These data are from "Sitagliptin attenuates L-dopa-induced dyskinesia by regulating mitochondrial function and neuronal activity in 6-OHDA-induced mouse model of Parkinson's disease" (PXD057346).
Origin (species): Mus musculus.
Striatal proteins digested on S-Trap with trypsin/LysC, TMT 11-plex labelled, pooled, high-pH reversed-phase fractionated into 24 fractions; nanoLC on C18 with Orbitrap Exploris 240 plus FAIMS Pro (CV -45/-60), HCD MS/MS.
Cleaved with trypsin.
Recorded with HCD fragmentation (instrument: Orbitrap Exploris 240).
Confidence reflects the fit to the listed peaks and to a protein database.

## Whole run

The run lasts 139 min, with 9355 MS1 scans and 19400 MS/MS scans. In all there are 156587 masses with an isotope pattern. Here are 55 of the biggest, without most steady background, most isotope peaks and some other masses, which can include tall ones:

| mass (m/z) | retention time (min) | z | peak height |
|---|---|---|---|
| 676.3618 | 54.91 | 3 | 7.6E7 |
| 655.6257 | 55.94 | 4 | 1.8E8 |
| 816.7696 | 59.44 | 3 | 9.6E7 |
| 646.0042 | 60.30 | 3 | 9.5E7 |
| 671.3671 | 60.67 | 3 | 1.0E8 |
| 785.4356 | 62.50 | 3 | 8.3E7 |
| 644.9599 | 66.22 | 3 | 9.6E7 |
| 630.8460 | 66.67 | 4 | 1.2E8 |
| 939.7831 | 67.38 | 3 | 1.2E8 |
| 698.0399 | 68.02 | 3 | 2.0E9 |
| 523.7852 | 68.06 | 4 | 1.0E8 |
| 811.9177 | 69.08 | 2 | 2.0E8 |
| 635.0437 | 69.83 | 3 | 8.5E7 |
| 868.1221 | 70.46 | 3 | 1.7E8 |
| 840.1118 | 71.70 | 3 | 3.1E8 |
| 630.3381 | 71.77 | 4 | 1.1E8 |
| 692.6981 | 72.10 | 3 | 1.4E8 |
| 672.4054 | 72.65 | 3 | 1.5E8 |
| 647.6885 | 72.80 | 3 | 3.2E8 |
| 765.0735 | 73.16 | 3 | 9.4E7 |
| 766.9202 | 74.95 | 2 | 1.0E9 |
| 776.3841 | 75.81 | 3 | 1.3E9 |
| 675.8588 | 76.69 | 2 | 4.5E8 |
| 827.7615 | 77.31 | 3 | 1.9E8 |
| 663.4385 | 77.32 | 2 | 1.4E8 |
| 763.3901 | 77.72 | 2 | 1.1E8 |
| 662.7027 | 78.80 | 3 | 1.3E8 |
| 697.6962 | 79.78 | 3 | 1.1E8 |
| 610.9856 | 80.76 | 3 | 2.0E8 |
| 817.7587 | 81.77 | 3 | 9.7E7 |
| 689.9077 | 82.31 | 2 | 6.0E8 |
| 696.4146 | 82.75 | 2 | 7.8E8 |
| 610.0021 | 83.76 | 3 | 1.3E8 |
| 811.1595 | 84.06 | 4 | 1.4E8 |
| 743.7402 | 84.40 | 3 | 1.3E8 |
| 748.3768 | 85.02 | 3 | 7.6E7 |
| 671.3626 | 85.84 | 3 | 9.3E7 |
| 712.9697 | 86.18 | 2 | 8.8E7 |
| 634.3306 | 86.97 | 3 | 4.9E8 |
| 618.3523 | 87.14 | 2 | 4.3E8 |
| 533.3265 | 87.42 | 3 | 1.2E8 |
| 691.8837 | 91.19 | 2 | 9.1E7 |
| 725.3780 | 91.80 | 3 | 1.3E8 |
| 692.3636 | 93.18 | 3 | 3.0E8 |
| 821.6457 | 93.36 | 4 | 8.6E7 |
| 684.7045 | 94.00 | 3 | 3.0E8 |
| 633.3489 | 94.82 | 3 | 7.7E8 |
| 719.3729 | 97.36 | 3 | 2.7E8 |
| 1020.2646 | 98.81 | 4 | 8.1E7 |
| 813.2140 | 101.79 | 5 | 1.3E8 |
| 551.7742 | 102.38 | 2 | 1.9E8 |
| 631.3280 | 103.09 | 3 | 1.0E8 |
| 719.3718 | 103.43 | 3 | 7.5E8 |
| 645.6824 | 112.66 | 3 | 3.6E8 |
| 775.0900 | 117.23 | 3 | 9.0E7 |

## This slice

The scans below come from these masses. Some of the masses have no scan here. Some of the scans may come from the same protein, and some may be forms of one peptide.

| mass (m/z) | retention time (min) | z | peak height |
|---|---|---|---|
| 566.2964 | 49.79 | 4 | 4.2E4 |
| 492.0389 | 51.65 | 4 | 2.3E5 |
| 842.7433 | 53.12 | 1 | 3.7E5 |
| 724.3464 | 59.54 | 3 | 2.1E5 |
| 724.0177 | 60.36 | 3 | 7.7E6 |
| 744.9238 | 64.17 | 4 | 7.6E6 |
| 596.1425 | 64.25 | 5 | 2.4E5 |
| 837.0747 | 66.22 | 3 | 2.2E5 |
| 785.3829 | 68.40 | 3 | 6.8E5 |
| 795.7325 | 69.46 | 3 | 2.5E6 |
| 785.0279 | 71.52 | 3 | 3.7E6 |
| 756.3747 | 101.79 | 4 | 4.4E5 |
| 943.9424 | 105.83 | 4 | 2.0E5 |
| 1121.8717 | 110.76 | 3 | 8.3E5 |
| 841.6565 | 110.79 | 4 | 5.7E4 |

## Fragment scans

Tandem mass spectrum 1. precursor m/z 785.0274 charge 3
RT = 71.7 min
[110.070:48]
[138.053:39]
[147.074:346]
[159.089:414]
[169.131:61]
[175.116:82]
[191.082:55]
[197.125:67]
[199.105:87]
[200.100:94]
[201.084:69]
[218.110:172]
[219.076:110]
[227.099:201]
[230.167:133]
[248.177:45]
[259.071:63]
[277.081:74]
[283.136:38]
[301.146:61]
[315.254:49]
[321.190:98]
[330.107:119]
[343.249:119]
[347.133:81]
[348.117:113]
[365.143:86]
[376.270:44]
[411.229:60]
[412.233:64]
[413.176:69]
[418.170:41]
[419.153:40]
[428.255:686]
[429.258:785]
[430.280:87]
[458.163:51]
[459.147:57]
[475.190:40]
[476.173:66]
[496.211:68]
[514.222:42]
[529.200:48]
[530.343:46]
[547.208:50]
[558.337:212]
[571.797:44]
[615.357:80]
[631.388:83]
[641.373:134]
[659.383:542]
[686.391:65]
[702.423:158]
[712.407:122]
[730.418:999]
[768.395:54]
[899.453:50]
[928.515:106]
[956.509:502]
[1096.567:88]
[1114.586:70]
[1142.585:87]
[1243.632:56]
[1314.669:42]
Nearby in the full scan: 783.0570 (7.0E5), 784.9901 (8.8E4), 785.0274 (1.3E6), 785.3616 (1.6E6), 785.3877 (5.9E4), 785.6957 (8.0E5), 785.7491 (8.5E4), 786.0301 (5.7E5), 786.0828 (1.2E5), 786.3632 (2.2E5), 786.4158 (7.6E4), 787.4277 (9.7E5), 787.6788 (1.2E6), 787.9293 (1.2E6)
Peak annotations:
* 147.07 = y1 +Q
* 218.11 = y2 +A
* 365.14 = y3 +M[Oxidation]
* 343.25 = b1 +[TMT6plex]-I
* 430.28 = b2 +S
* 558.34 = b3 +Q
* 659.38 = b4 +T
* 730.42 = b5 +A
* 956.51 = b7 +PE
* 1142.59 = b8 +W
* 1243.63 = b9 +T
* 1314.67 = b10 +A
* 200.10 = y2-H2O
* 201.08 = y2-NH3
* 301.15 = y3-CH4SO
* 347.13 = y3-H2O
* 348.12 = y3-NH3
* 475.19 = y4-H2O
* 476.17 = y4-NH3
* 547.21 = y5-NH3
* 641.37 = b4-H2O
* 712.41 = b5-H2O
* 315.25 = a1
* 530.34 = a3
* 631.39 = a4
* 702.42 = a5
* 928.52 = a7
* 1114.59 = a8
* 191.08 = AM[Oxidation]-CO internal
* 199.11 = PE-CO internal
* 219.08 = AM[Oxidation] internal
* 227.10 = PE internal
* 259.07 = M[Oxidation]E-H2O internal
* 277.08 = M[Oxidation]E internal
* 413.18 = PEW internal
* 418.17 = AQAM[Oxidation] internal
* 419.15 = AM[Oxidation]EA internal
* 514.22 = PEWT internal
* 159.09 = W immonium
* 230.17 = tag ion
Proposed sequence: [TMT6plex]-ISQTAPEWTAQAM[Oxidation]EAQM[Oxidation]AQ
How sure: 99%

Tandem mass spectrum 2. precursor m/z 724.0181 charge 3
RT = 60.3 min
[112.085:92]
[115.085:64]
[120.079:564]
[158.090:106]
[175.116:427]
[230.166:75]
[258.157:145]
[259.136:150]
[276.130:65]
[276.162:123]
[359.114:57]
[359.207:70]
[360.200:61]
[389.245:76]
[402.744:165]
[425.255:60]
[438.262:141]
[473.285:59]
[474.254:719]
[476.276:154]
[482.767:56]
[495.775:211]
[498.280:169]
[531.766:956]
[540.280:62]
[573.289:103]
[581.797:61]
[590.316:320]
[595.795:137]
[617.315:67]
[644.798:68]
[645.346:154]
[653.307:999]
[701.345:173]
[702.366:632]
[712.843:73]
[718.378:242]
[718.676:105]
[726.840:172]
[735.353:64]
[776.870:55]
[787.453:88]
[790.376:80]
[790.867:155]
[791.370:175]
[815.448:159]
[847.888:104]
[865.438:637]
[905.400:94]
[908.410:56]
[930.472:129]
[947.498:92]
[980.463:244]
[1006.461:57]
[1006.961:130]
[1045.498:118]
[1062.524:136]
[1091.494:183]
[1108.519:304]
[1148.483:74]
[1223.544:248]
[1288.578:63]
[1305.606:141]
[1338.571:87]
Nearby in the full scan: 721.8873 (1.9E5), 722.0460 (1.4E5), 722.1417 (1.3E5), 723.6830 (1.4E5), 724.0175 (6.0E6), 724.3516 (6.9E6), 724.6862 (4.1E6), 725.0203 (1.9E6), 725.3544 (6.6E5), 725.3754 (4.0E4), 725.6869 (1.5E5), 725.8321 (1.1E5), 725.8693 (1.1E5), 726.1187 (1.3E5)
Peak annotations:
* 175.12 = y1 +R
* 276.16 = y2 +T
* 389.25 = y3 +L
* 476.28 = y4 +S
* 590.32 = y5 +N
* 718.38 = y6 +Q
* 865.44 = y7 +F
* 980.46 = y8 +D
* 1108.52 = y9 +Q
* 1223.54 = y10 +D
* 1338.57 = y11 +D
* 359.21 = b1 +[TMT6plex]-E
* 258.16 = b2²⁺ +R
* 360.20 = b4²⁺ +FG
* 947.50 = b6 +ID
* 474.25 = b6²⁺
* 1062.52 = b7 +D
* 531.77 = b7²⁺
* 595.80 = b8²⁺ +Q
* 1305.61 = b9 +D
* 653.31 = b9²⁺
* 726.84 = b10²⁺ +F
* 790.87 = b11²⁺ +Q
* 847.89 = b12²⁺ +N
* 158.09 = y1-NH3
* 259.14 = y2-NH3
* 573.29 = y5-NH3
* 701.35 = y6-NH3
* 1091.49 = y9-NH3
* 498.28 = b2-NH3
* 645.35 = b3-NH3
* 702.37 = b4-NH3
* 815.45 = b5-NH3
* 930.47 = b6-NH3
* 1045.50 = b7-NH3
* 1288.58 = b9-NH3
* 644.80 = b9-NH3²⁺
* 276.13 = FQ internal
* 359.11 = DDQ internal
* 112.09 = R-NH3 immonium
* 120.08 = F immonium
* 230.17 = tag ion
* 791.37 = b11²⁺+i
Proposed sequence: [TMT6plex]-ERFGIDDQDFQNSLTR
How sure: 99%

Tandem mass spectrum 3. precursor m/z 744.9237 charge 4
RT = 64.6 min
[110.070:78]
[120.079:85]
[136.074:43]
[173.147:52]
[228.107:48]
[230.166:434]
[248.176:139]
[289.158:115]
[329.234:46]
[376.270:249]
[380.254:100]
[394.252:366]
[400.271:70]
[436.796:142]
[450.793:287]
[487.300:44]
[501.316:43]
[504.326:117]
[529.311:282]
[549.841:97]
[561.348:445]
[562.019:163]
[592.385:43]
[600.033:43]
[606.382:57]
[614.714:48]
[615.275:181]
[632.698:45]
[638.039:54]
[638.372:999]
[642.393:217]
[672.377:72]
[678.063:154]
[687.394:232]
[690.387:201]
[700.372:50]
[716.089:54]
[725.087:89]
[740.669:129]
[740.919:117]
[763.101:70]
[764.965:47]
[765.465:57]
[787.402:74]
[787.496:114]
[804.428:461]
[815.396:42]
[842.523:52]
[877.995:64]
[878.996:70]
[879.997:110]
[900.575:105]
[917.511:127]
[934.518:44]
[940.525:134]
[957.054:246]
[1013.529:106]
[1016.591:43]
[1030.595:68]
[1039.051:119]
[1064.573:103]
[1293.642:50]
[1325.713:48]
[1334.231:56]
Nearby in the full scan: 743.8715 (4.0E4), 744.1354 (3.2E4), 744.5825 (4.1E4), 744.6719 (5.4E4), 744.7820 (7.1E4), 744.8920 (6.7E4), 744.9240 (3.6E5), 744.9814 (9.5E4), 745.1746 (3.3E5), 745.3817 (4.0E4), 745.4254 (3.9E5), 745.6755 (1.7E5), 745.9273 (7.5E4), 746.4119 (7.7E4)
Peak annotations:
* 376.27 = y1 +K[TMT6plex]
* 504.33 = y2 +Q
* 561.35 = y3 +G
* 690.39 = y4 +E
* 804.43 = y5 +N
* 917.51 = y6 +I
* 1064.57 = y7 +F
* 1293.64 = y9 +ND
* 1039.05 = y14²⁺
* 787.50 = b3 +[TMT6plex]-AK[TMT6plex]E
* 394.25 = b3²⁺
* 900.58 = b4 +L
* 450.79 = b4²⁺
* 549.84 = b6²⁺ +PT
* 606.38 = b7²⁺ +L
* 842.52 = b9²⁺ +K[TMT6plex]D
* 562.02 = b9³⁺
* 600.03 = b10³⁺ +N
* 957.05 = b11²⁺ +D
* 638.37 = b11³⁺
* 1030.60 = b12²⁺ +F
* 687.39 = b12³⁺
* 725.09 = b13³⁺ +I
* 763.10 = b14³⁺ +N
* 487.30 = y2-NH3
* 672.38 = y4-H2O
* 787.40 = y5-NH3
* 740.67 = precursor-NH3⁴⁺
* 120.08 = F immonium
* 230.17 = tag ion
* 740.92 = precursor-NH3⁴⁺+i
Proposed sequence: [TMT6plex]-AK[TMT6plex]ELPTLK[TMT6plex]DNDFINEGQK[TMT6plex]
How sure: 99%

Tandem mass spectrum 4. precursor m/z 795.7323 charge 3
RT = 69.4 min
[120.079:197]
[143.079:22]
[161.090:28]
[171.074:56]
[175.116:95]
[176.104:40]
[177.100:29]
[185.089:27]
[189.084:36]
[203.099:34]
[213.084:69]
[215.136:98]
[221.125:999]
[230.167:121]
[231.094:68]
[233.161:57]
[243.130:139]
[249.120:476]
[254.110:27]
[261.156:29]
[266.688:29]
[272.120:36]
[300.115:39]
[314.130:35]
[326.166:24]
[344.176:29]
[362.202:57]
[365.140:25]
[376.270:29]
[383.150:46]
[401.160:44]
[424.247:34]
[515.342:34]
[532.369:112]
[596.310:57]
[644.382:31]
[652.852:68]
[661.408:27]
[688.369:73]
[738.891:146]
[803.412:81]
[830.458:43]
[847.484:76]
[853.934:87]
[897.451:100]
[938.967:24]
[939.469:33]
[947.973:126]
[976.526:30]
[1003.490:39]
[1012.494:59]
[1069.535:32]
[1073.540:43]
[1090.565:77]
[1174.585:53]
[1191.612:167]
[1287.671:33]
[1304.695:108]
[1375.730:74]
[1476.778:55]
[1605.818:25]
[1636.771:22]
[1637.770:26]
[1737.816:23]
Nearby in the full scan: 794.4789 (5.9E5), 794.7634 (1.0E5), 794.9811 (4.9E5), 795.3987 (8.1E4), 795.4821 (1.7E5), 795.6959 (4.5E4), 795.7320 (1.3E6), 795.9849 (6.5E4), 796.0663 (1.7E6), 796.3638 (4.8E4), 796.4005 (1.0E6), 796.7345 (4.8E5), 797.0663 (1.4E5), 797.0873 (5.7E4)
Peak annotations: nothing assigned
Proposed sequence: unassigned

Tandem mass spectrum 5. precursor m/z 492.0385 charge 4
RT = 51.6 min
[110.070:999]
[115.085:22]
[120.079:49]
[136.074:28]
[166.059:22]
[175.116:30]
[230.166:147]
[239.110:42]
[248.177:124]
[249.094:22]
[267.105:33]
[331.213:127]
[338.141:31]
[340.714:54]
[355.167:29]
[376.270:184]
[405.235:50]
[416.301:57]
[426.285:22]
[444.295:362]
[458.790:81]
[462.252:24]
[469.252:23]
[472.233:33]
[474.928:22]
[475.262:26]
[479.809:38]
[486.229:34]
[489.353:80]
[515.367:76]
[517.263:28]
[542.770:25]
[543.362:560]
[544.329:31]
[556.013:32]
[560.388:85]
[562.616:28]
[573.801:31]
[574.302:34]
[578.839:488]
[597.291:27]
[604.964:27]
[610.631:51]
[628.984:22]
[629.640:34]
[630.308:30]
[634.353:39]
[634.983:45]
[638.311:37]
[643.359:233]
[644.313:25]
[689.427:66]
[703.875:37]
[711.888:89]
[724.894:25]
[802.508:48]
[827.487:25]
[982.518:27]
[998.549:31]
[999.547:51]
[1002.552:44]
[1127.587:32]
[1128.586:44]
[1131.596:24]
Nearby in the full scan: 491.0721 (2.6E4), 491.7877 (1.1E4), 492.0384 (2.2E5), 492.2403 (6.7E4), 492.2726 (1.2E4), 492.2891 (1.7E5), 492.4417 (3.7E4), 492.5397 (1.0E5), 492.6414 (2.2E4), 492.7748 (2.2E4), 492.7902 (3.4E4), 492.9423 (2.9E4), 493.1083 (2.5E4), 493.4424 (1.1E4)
Peak annotations:
* 376.27 = y1 +K[TMT6plex]
* 489.35 = y2 +L
* 560.39 = y3 +A
* 689.43 = y4 +E
* 802.51 = y5 +L
* 479.81 = y6²⁺ +R
* 544.33 = y7²⁺ +E
* 578.84 = y8²⁺ +S[Dehydrated]
* 643.36 = y9²⁺ +E
* 711.89 = y10²⁺ +H
* 474.93 = y10³⁺
* 331.21 = b1 +[TMT6plex]-T
* 444.30 = b2 +I
* 543.36 = b3 +V
* 340.71 = b4²⁺ +H
* 405.24 = b5²⁺ +E
* 469.25 = b10³⁺
* 634.35 = y9-H2O²⁺
* 426.29 = b2-H2O
* 573.80 = b8-NH3²⁺
* 416.30 = a2
* 515.37 = a3
* 239.11 = HE-CO internal
* 249.09 = HE-H2O internal
* 267.11 = HE internal
* 355.17 = S[Dehydrated]ER internal
* 110.07 = H immonium
* 230.17 = tag ion
* 475.26 = y10³⁺+i
* 574.30 = b8-NH3²⁺+i
Proposed sequence: [TMT6plex]-TIVHES[Dehydrated]ERLEALK[TMT6plex]
How sure: 85%
Next best: other, probability 15%

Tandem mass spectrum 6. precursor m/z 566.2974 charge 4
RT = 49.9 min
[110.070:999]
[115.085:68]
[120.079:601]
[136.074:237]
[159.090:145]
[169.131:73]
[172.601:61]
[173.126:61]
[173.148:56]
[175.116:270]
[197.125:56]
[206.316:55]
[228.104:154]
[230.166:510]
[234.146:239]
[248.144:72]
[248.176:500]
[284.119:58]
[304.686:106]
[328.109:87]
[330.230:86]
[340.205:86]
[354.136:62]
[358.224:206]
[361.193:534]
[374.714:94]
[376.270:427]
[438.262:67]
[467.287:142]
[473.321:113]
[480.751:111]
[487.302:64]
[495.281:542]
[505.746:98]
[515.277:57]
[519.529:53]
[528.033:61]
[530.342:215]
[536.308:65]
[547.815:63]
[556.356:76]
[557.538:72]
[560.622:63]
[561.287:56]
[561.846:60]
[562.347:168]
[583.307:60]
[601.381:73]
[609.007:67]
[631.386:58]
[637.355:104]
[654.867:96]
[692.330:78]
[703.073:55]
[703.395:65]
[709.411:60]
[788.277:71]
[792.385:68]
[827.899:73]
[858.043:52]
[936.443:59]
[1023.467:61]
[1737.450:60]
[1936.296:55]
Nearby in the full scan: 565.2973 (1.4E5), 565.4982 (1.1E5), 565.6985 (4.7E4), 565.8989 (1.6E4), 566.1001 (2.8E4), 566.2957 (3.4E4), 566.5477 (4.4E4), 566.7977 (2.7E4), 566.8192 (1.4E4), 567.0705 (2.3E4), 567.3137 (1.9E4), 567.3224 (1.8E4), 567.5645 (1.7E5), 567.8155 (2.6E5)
Peak annotations:
* 175.12 = y1 +R
* 361.19 = y2 +W
* 692.33 = y8²⁺
* 792.39 = y10²⁺ +SI
* 827.90 = y11²⁺ +A
* 358.22 = b1 +[TMT6plex]-Q
* 495.28 = b2 +H
* 248.14 = b2²⁺
* 304.69 = b3²⁺ +L
* 340.21 = b4²⁺ +A
* 374.71 = b5-H2O²⁺
* 330.23 = a1
* 467.29 = a2
* 110.07 = H immonium
* 136.07 = Y immonium
* 159.09 = W immonium
* 230.17 = tag ion
Proposed sequence: [TMT6plex]-QHLASIYEK[TMT6plex]EEDWR
How sure: 99%

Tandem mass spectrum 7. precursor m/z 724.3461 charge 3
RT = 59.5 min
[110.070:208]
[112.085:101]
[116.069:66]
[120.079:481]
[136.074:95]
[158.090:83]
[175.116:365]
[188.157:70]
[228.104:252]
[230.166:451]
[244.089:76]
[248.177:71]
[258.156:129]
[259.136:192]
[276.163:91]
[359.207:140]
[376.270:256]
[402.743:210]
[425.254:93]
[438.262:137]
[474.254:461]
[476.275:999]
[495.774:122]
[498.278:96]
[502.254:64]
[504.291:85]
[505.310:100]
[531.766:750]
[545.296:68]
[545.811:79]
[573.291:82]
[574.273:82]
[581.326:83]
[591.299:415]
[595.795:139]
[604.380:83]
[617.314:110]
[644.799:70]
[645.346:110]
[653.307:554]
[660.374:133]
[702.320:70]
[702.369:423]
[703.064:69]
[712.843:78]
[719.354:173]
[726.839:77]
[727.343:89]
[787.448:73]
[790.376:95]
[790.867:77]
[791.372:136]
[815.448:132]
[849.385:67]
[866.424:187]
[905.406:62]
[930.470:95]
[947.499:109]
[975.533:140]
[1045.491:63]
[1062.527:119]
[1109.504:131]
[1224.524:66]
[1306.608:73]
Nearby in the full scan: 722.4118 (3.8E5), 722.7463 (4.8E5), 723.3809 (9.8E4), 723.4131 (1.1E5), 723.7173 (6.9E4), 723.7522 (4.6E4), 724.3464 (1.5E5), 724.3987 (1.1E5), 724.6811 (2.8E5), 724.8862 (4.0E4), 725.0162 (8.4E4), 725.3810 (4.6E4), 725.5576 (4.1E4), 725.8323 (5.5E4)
Compared with scan 2, this peptide measures about 0.98 Da heavier. Shared peaks include scan 2's b7²⁺, b8²⁺, b9²⁺, b10²⁺, b11²⁺, y1, y2 and y4. Shifted by that mass: that scan's y5 to 591.30, y6 to 719.35, y7 to 866.42, y9 to 1109.50, y10 to 1224.52.
Peak annotations:
* 175.12 = y1 +R
* 276.16 = y2 +T
* 476.28 = y4 +SL
* 591.30 = y5 +N[Deamidated]
* 719.35 = y6 +Q
* 866.42 = y7 +F
* 1109.50 = y9 +QD
* 1224.52 = y10 +D
* 359.21 = b1 +[TMT6plex]-E
* 258.16 = b2²⁺ +R
* 947.50 = b6
* 474.25 = b6²⁺
* 1062.53 = b7 +D
* 531.77 = b7²⁺
* 595.80 = b8²⁺ +Q
* 653.31 = b9²⁺ +D
* 726.84 = b10²⁺ +F
* 790.87 = b11²⁺ +Q
* 158.09 = y1-NH3
* 259.14 = y2-NH3
* 573.29 = y5-H2O
* 574.27 = y5-NH3
* 498.28 = b2-NH3
* 645.35 = b3-NH3
* 702.37 = b4-NH3
* 815.45 = b5-NH3
* 930.47 = b6-NH3
* 1045.49 = b7-NH3
* 644.80 = b9-NH3²⁺
* 244.09 = DQ internal
* 112.09 = R-NH3 immonium
* 120.08 = F immonium
* 230.17 = tag ion
* 727.34 = b10²⁺+i
* 791.37 = b11²⁺+i
Proposed sequence: [TMT6plex]-ERFGIDDQDFQN[Deamidated]SLTR
How sure: 99%

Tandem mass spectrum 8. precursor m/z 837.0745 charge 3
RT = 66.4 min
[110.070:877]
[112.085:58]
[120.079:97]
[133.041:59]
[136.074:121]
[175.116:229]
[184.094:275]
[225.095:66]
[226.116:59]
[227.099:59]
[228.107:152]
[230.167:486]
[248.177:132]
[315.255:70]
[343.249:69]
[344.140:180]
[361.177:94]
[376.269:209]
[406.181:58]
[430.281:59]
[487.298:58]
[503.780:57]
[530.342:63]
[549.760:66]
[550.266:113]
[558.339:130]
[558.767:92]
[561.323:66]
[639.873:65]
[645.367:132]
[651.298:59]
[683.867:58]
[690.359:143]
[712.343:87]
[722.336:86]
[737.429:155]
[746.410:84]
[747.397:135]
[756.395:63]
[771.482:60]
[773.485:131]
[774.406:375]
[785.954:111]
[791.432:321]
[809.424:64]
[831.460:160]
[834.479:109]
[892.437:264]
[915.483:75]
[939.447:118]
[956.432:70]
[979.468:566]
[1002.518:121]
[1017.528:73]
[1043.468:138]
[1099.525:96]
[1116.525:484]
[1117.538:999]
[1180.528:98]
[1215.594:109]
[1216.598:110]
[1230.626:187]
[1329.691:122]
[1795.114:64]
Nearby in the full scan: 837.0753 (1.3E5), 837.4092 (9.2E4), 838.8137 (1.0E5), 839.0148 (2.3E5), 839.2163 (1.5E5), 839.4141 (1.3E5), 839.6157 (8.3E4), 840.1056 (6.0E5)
Peak annotations:
* 175.12 = y1 +R
* 956.43 = y8
* 1043.47 = y9 +S
* 1180.53 = y10 +H
* 343.25 = b1 +[TMT6plex]-I
* 430.28 = b2 +S
* 487.30 = b3 +G
* 558.34 = b4 +A
* 645.37 = b5 +S
* 774.41 = b6 +E
* 1002.52 = b7 +K[Succinyl]
* 1117.54 = b8 +D
* 1230.63 = b9 +I
* 1329.69 = b10 +V
* 651.30 = y5-CH4SO
* 722.34 = y6-CH4SO
* 892.44 = y8-CH4SO
* 979.47 = y9-CH4SO
* 1116.53 = y10-CH4SO
* 1215.59 = y11-CH4SO
* 756.40 = b6-H2O
* 1099.53 = b8-H2O
* 550.27 = b8-H2O²⁺
* 315.26 = a1
* 530.34 = a4
* 746.41 = a6
* 110.07 = H immonium
* 112.09 = R-NH3 immonium
* 136.07 = Y immonium
* 230.17 = tag ion
* 1216.60 = y11-CH4SO+i
Proposed sequence: [TMT6plex]-ISGASEK[Succinyl]DIVHSGLAYTM[Oxidation]ER
How sure: 90%

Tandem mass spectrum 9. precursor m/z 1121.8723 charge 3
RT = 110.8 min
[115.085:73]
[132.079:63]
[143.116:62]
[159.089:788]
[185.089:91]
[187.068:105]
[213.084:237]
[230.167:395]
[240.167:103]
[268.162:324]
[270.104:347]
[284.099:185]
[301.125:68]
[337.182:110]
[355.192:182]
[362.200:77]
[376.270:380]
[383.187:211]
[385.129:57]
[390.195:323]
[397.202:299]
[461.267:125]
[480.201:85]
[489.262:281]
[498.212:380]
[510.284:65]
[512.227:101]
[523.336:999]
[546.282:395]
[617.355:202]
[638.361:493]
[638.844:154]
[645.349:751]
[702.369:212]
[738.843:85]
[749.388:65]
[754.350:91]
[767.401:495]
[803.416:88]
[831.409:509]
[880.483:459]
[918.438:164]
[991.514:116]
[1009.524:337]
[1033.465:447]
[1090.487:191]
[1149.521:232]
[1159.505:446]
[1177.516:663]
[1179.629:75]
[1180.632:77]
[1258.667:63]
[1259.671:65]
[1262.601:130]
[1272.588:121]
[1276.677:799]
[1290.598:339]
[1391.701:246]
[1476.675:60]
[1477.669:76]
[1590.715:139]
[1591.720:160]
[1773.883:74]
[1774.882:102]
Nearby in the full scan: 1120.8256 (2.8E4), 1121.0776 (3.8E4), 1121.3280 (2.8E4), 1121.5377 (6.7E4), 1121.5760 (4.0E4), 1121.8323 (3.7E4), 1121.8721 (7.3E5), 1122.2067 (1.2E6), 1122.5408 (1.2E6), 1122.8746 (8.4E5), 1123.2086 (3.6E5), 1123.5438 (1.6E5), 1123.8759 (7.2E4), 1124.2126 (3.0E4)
Peak annotations:
* 376.27 = y1 +K[TMT6plex]
* 523.34 = y2 +F
* 638.36 = y3 +D
* 767.40 = y4 +E
* 880.48 = y5 +L
* 1009.52 = y6 +E
* 1179.63 = y7 +K[Acetyl]
* 1276.68 = y8 +P
* 638.84 = y8²⁺
* 1391.70 = y9 +D
* 1773.88 = y13
* 390.20 = b1 +[TMT6plex]-C[Carbamidomethyl]
* 489.26 = b2 +V
* 546.28 = b3 +G
* 645.35 = b4 +V
* 702.37 = b5 +G
* 831.41 = b6 +E
* 918.44 = b7 +S
* 1033.47 = b8 +D
* 1090.49 = b9 +G
* 1177.52 = b10 +S
* 1290.60 = b11 +I
* 1476.68 = b12 +W
* 1590.72 = b13 +N
* 749.39 = y4-H2O
* 991.51 = y6-H2O
* 1258.67 = y8-H2O
* 1159.51 = b10-H2O
* 1272.59 = b11-H2O
* 362.20 = a1
* 461.27 = a2
* 617.36 = a4
* 803.42 = a6
* 1149.52 = a10
* 1262.60 = a11
* 185.09 = PD-CO internal
* 187.07 = GE internal
* 213.08 = PD internal
* 240.17 = PK[Acetyl]-CO internal
* 268.16 = PK[Acetyl] internal
* 270.10 = PDG internal
* 301.13 = WN internal
* 383.19 = DPK[Acetyl] internal
* 397.20 = PK[Acetyl]E internal
* 498.21 = PDGID internal
* 510.28 = PK[Acetyl]EL internal
* 512.23 = DPK[Acetyl]E internal
* 754.35 = PK[Acetyl]ELED internal
* 143.12 = K(ac) immonium
* 159.09 = W immonium
* 230.17 = tag ion
* 1180.63 = y7+i
* 1259.67 = y8-H2O+i
* 1477.67 = b12+i
* 1591.72 = b13+i
* 1774.88 = y13+i
Proposed sequence: [TMT6plex]-C[Carbamidomethyl]VGVGESDGSIWNPDGIDPK[Acetyl]ELEDFK[TMT6plex]
How sure: 90%

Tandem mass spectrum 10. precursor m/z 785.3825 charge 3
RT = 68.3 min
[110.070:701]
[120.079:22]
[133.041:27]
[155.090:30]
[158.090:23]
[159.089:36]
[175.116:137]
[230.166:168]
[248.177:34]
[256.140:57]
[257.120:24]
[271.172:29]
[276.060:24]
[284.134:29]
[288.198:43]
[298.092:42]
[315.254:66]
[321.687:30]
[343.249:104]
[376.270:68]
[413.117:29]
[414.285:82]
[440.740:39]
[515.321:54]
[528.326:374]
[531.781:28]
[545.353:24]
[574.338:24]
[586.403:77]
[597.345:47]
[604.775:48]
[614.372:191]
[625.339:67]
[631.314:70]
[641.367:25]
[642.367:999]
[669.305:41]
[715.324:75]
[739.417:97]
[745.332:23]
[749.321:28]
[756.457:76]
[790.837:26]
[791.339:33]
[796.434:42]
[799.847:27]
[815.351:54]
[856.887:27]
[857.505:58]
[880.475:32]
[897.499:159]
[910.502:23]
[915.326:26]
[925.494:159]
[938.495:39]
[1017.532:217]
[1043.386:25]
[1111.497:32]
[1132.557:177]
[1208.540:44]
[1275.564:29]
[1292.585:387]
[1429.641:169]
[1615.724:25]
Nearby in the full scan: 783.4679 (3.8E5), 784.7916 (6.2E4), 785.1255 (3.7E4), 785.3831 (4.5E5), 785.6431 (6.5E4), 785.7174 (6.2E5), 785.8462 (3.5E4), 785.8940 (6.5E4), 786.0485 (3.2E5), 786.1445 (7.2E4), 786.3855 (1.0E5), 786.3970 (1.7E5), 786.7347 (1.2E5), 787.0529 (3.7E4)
Peak annotations:
* 175.12 = y1 +R
* 288.20 = y2 +L
* 515.32 = y4 +QV
* 756.46 = y6 +LQ
* 857.51 = y7 +T
* 1017.53 = y8 +C[Carbamidomethyl]
* 1132.56 = y9 +D
* 1292.59 = y10 +C[Carbamidomethyl]
* 1429.64 = y11 +H
* 715.32 = y11²⁺
* 1615.72 = y12 +W
* 856.89 = y13²⁺ +P
* 343.25 = b1 +[TMT6plex]-I
* 414.29 = b2 +A
* 528.33 = b3 +N
* 642.37 = b4 +N
* 739.42 = b5 +P
* 925.49 = b6 +W
* 531.78 = b7²⁺ +H
* 669.31 = b9²⁺ +C[Carbamidomethyl]D
* 749.32 = b10²⁺ +C[Carbamidomethyl]
* 799.85 = b11²⁺ +T
* 158.09 = y1-NH3
* 271.17 = y2-NH3
* 1275.56 = y10-NH3
* 625.34 = b4-NH3
* 790.84 = b11-H2O²⁺
* 315.25 = a1
* 614.37 = a4
* 897.50 = a6
* 256.14 = PW-CO internal
* 257.12 = QQ internal
* 276.06 = C[Carbamidomethyl]D internal
* 284.13 = PW internal
* 298.09 = HC[Carbamidomethyl] internal
* 413.12 = HC[Carbamidomethyl]D internal
* 110.07 = H immonium
* 133.04 = C(cam) immonium
* 159.09 = W immonium
* 230.17 = tag ion
* 791.34 = b11-H2O²⁺+i
Proposed sequence: [TMT6plex]-IANNPWHC[Carbamidomethyl]DC[Carbamidomethyl]TLQQVLR
How sure: 99%

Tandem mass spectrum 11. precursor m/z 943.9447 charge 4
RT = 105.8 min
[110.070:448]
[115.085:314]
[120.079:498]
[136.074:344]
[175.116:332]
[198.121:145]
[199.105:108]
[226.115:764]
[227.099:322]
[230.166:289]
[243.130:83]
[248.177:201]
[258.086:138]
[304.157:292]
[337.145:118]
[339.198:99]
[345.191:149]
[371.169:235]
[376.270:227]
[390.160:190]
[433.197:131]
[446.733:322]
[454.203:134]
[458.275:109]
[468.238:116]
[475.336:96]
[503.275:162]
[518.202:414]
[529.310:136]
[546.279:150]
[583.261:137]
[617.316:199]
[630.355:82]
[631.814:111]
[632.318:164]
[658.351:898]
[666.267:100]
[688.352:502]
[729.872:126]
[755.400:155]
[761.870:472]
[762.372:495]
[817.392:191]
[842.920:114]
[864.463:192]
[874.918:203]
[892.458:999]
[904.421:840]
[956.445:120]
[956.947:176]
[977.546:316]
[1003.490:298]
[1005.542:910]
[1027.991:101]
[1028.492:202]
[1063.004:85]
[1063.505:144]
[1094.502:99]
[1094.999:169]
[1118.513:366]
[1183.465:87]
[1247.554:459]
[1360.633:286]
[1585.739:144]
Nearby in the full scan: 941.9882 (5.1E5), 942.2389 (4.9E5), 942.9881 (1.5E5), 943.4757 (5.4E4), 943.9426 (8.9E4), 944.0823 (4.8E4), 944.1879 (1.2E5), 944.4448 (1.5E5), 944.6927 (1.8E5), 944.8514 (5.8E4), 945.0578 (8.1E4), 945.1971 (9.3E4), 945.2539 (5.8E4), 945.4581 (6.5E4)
Peak annotations:
* 175.12 = y1 +R
* 304.16 = y2 +E
* 433.20 = y3 +E
* 546.28 = y4 +L
* 617.32 = y5 +A
* 688.35 = y6 +A
* 817.39 = y7 +E
* 904.42 = y8 +S
* 1003.49 = y9 +V
* 1118.51 = y10 +D
* 1247.55 = y11 +E
* 1360.63 = y12 +I
* 1585.74 = y14 +PQ
* 345.19 = b1 +[TMT6plex]-D
* 458.28 = b2 +I
* 529.31 = b3 +A
* 658.35 = b4 +E
* 755.40 = b5 +P
* 892.46 = b6 +H
* 446.73 = b6²⁺
* 1005.54 = b7 +I
* 503.28 = b7²⁺
* 631.81 = b9²⁺ +PC[Carbamidomethyl]
* 761.87 = b11²⁺ +LM[Oxidation]
* 874.92 = b13²⁺ +PE
* 956.45 = b14²⁺ +Y
* 1094.50 = b16²⁺ +FE
* 630.36 = a4
* 864.46 = a6
* 977.55 = a7
* 198.12 = PQ-CO internal
* 199.11 = EP-CO internal
* 226.12 = PQ internal
* 227.10 = EP internal
* 243.13 = IE internal
* 258.09 = PC[Carbamidomethyl] internal
* 339.20 = PQI internal
* 371.17 = IPC[Carbamidomethyl] internal
* 390.16 = PEY internal
* 468.24 = EPQI internal
* 518.20 = PC[Carbamidomethyl]LM[Oxidation] internal
* 583.26 = PQIED internal
* 666.27 = PEYFE internal
* 110.07 = H immonium
* 120.08 = F immonium
* 136.07 = Y immonium
* 230.17 = tag ion
* 632.32 = b9²⁺+i
* 762.37 = b11²⁺+i
* 956.95 = b14²⁺+i
* 1095.00 = b16²⁺+i
Proposed sequence: [TMT6plex]-DIAEPHIPC[Carbamidomethyl]LM[Oxidation]PEYFEPQIEDVSEAALEER
How sure: 99%

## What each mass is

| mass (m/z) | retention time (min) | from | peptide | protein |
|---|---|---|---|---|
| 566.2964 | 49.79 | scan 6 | [TMT6plex]-QHLASIYEK[TMT6plex]EEDWR | Cops4 |
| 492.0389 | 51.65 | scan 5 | [TMT6plex]-TIVHES[Dehydrated]ERLEALK[TMT6plex] | Cops4 |
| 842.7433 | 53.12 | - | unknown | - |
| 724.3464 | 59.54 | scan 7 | [TMT6plex]-ERFGIDDQDFQN[Deamidated]SLTR | Pip4k2a |
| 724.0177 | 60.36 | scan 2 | [TMT6plex]-ERFGIDDQDFQNSLTR | Pip4k2a |
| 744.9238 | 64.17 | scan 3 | [TMT6plex]-AK[TMT6plex]ELPTLK[TMT6plex]DNDFINEGQK[TMT6plex] | Pip4k2a |
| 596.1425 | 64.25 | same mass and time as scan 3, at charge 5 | [TMT6plex]-AK[TMT6plex]ELPTLK[TMT6plex]DNDFINEGQK[TMT6plex] | Pip4k2a |
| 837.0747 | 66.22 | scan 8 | [TMT6plex]-ISGASEK[Succinyl]DIVHSGLAYTM[Oxidation]ER | Glud1 |
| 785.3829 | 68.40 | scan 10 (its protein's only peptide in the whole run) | [TMT6plex]-IANNPWHC[Carbamidomethyl]DC[Carbamidomethyl]TLQQVLR | Lrrc3b (rests on one peptide) |
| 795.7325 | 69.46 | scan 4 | unknown | - |
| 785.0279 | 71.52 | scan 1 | [TMT6plex]-ISQTAPEWTAQAM[Oxidation]EAQM[Oxidation]AQ | Cops4 |
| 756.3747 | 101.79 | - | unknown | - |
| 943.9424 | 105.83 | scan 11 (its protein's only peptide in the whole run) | [TMT6plex]-DIAEPHIPC[Carbamidomethyl]LM[Oxidation]PEYFEPQIEDVSEAALEER | Ptcd3 (rests on one peptide) |
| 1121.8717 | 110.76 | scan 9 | [TMT6plex]-C[Carbamidomethyl]VGVGESDGSIWNPDGIDPK[Acetyl]ELEDFK[TMT6plex] | Glud1 |
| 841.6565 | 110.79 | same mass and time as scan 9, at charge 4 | [TMT6plex]-C[Carbamidomethyl]VGVGESDGSIWNPDGIDPK[Acetyl]ELEDFK[TMT6plex] | Glud1 |

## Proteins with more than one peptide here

- Scans 1, 5 and 6: 3 peptides of COP9 signalosome complex subunit 4 (Cops4, O88544). These scans cover residues 108-121, 215-227 and 388-406 of its 406 residues.
- Scans 2, 3 and 7: 2 peptides of Phosphatidylinositol 5-phosphate 4-kinase type-2 alpha (Pip4k2a, O70172). These scans cover residues 103-118 and 227-244 of its 405 residues.
- Scans 8 and 9: 2 peptides of Glutamate dehydrogenase 1, mitochondrial (Glud1, P26443). These scans cover residues 327-352 and 497-516 of its 558 residues.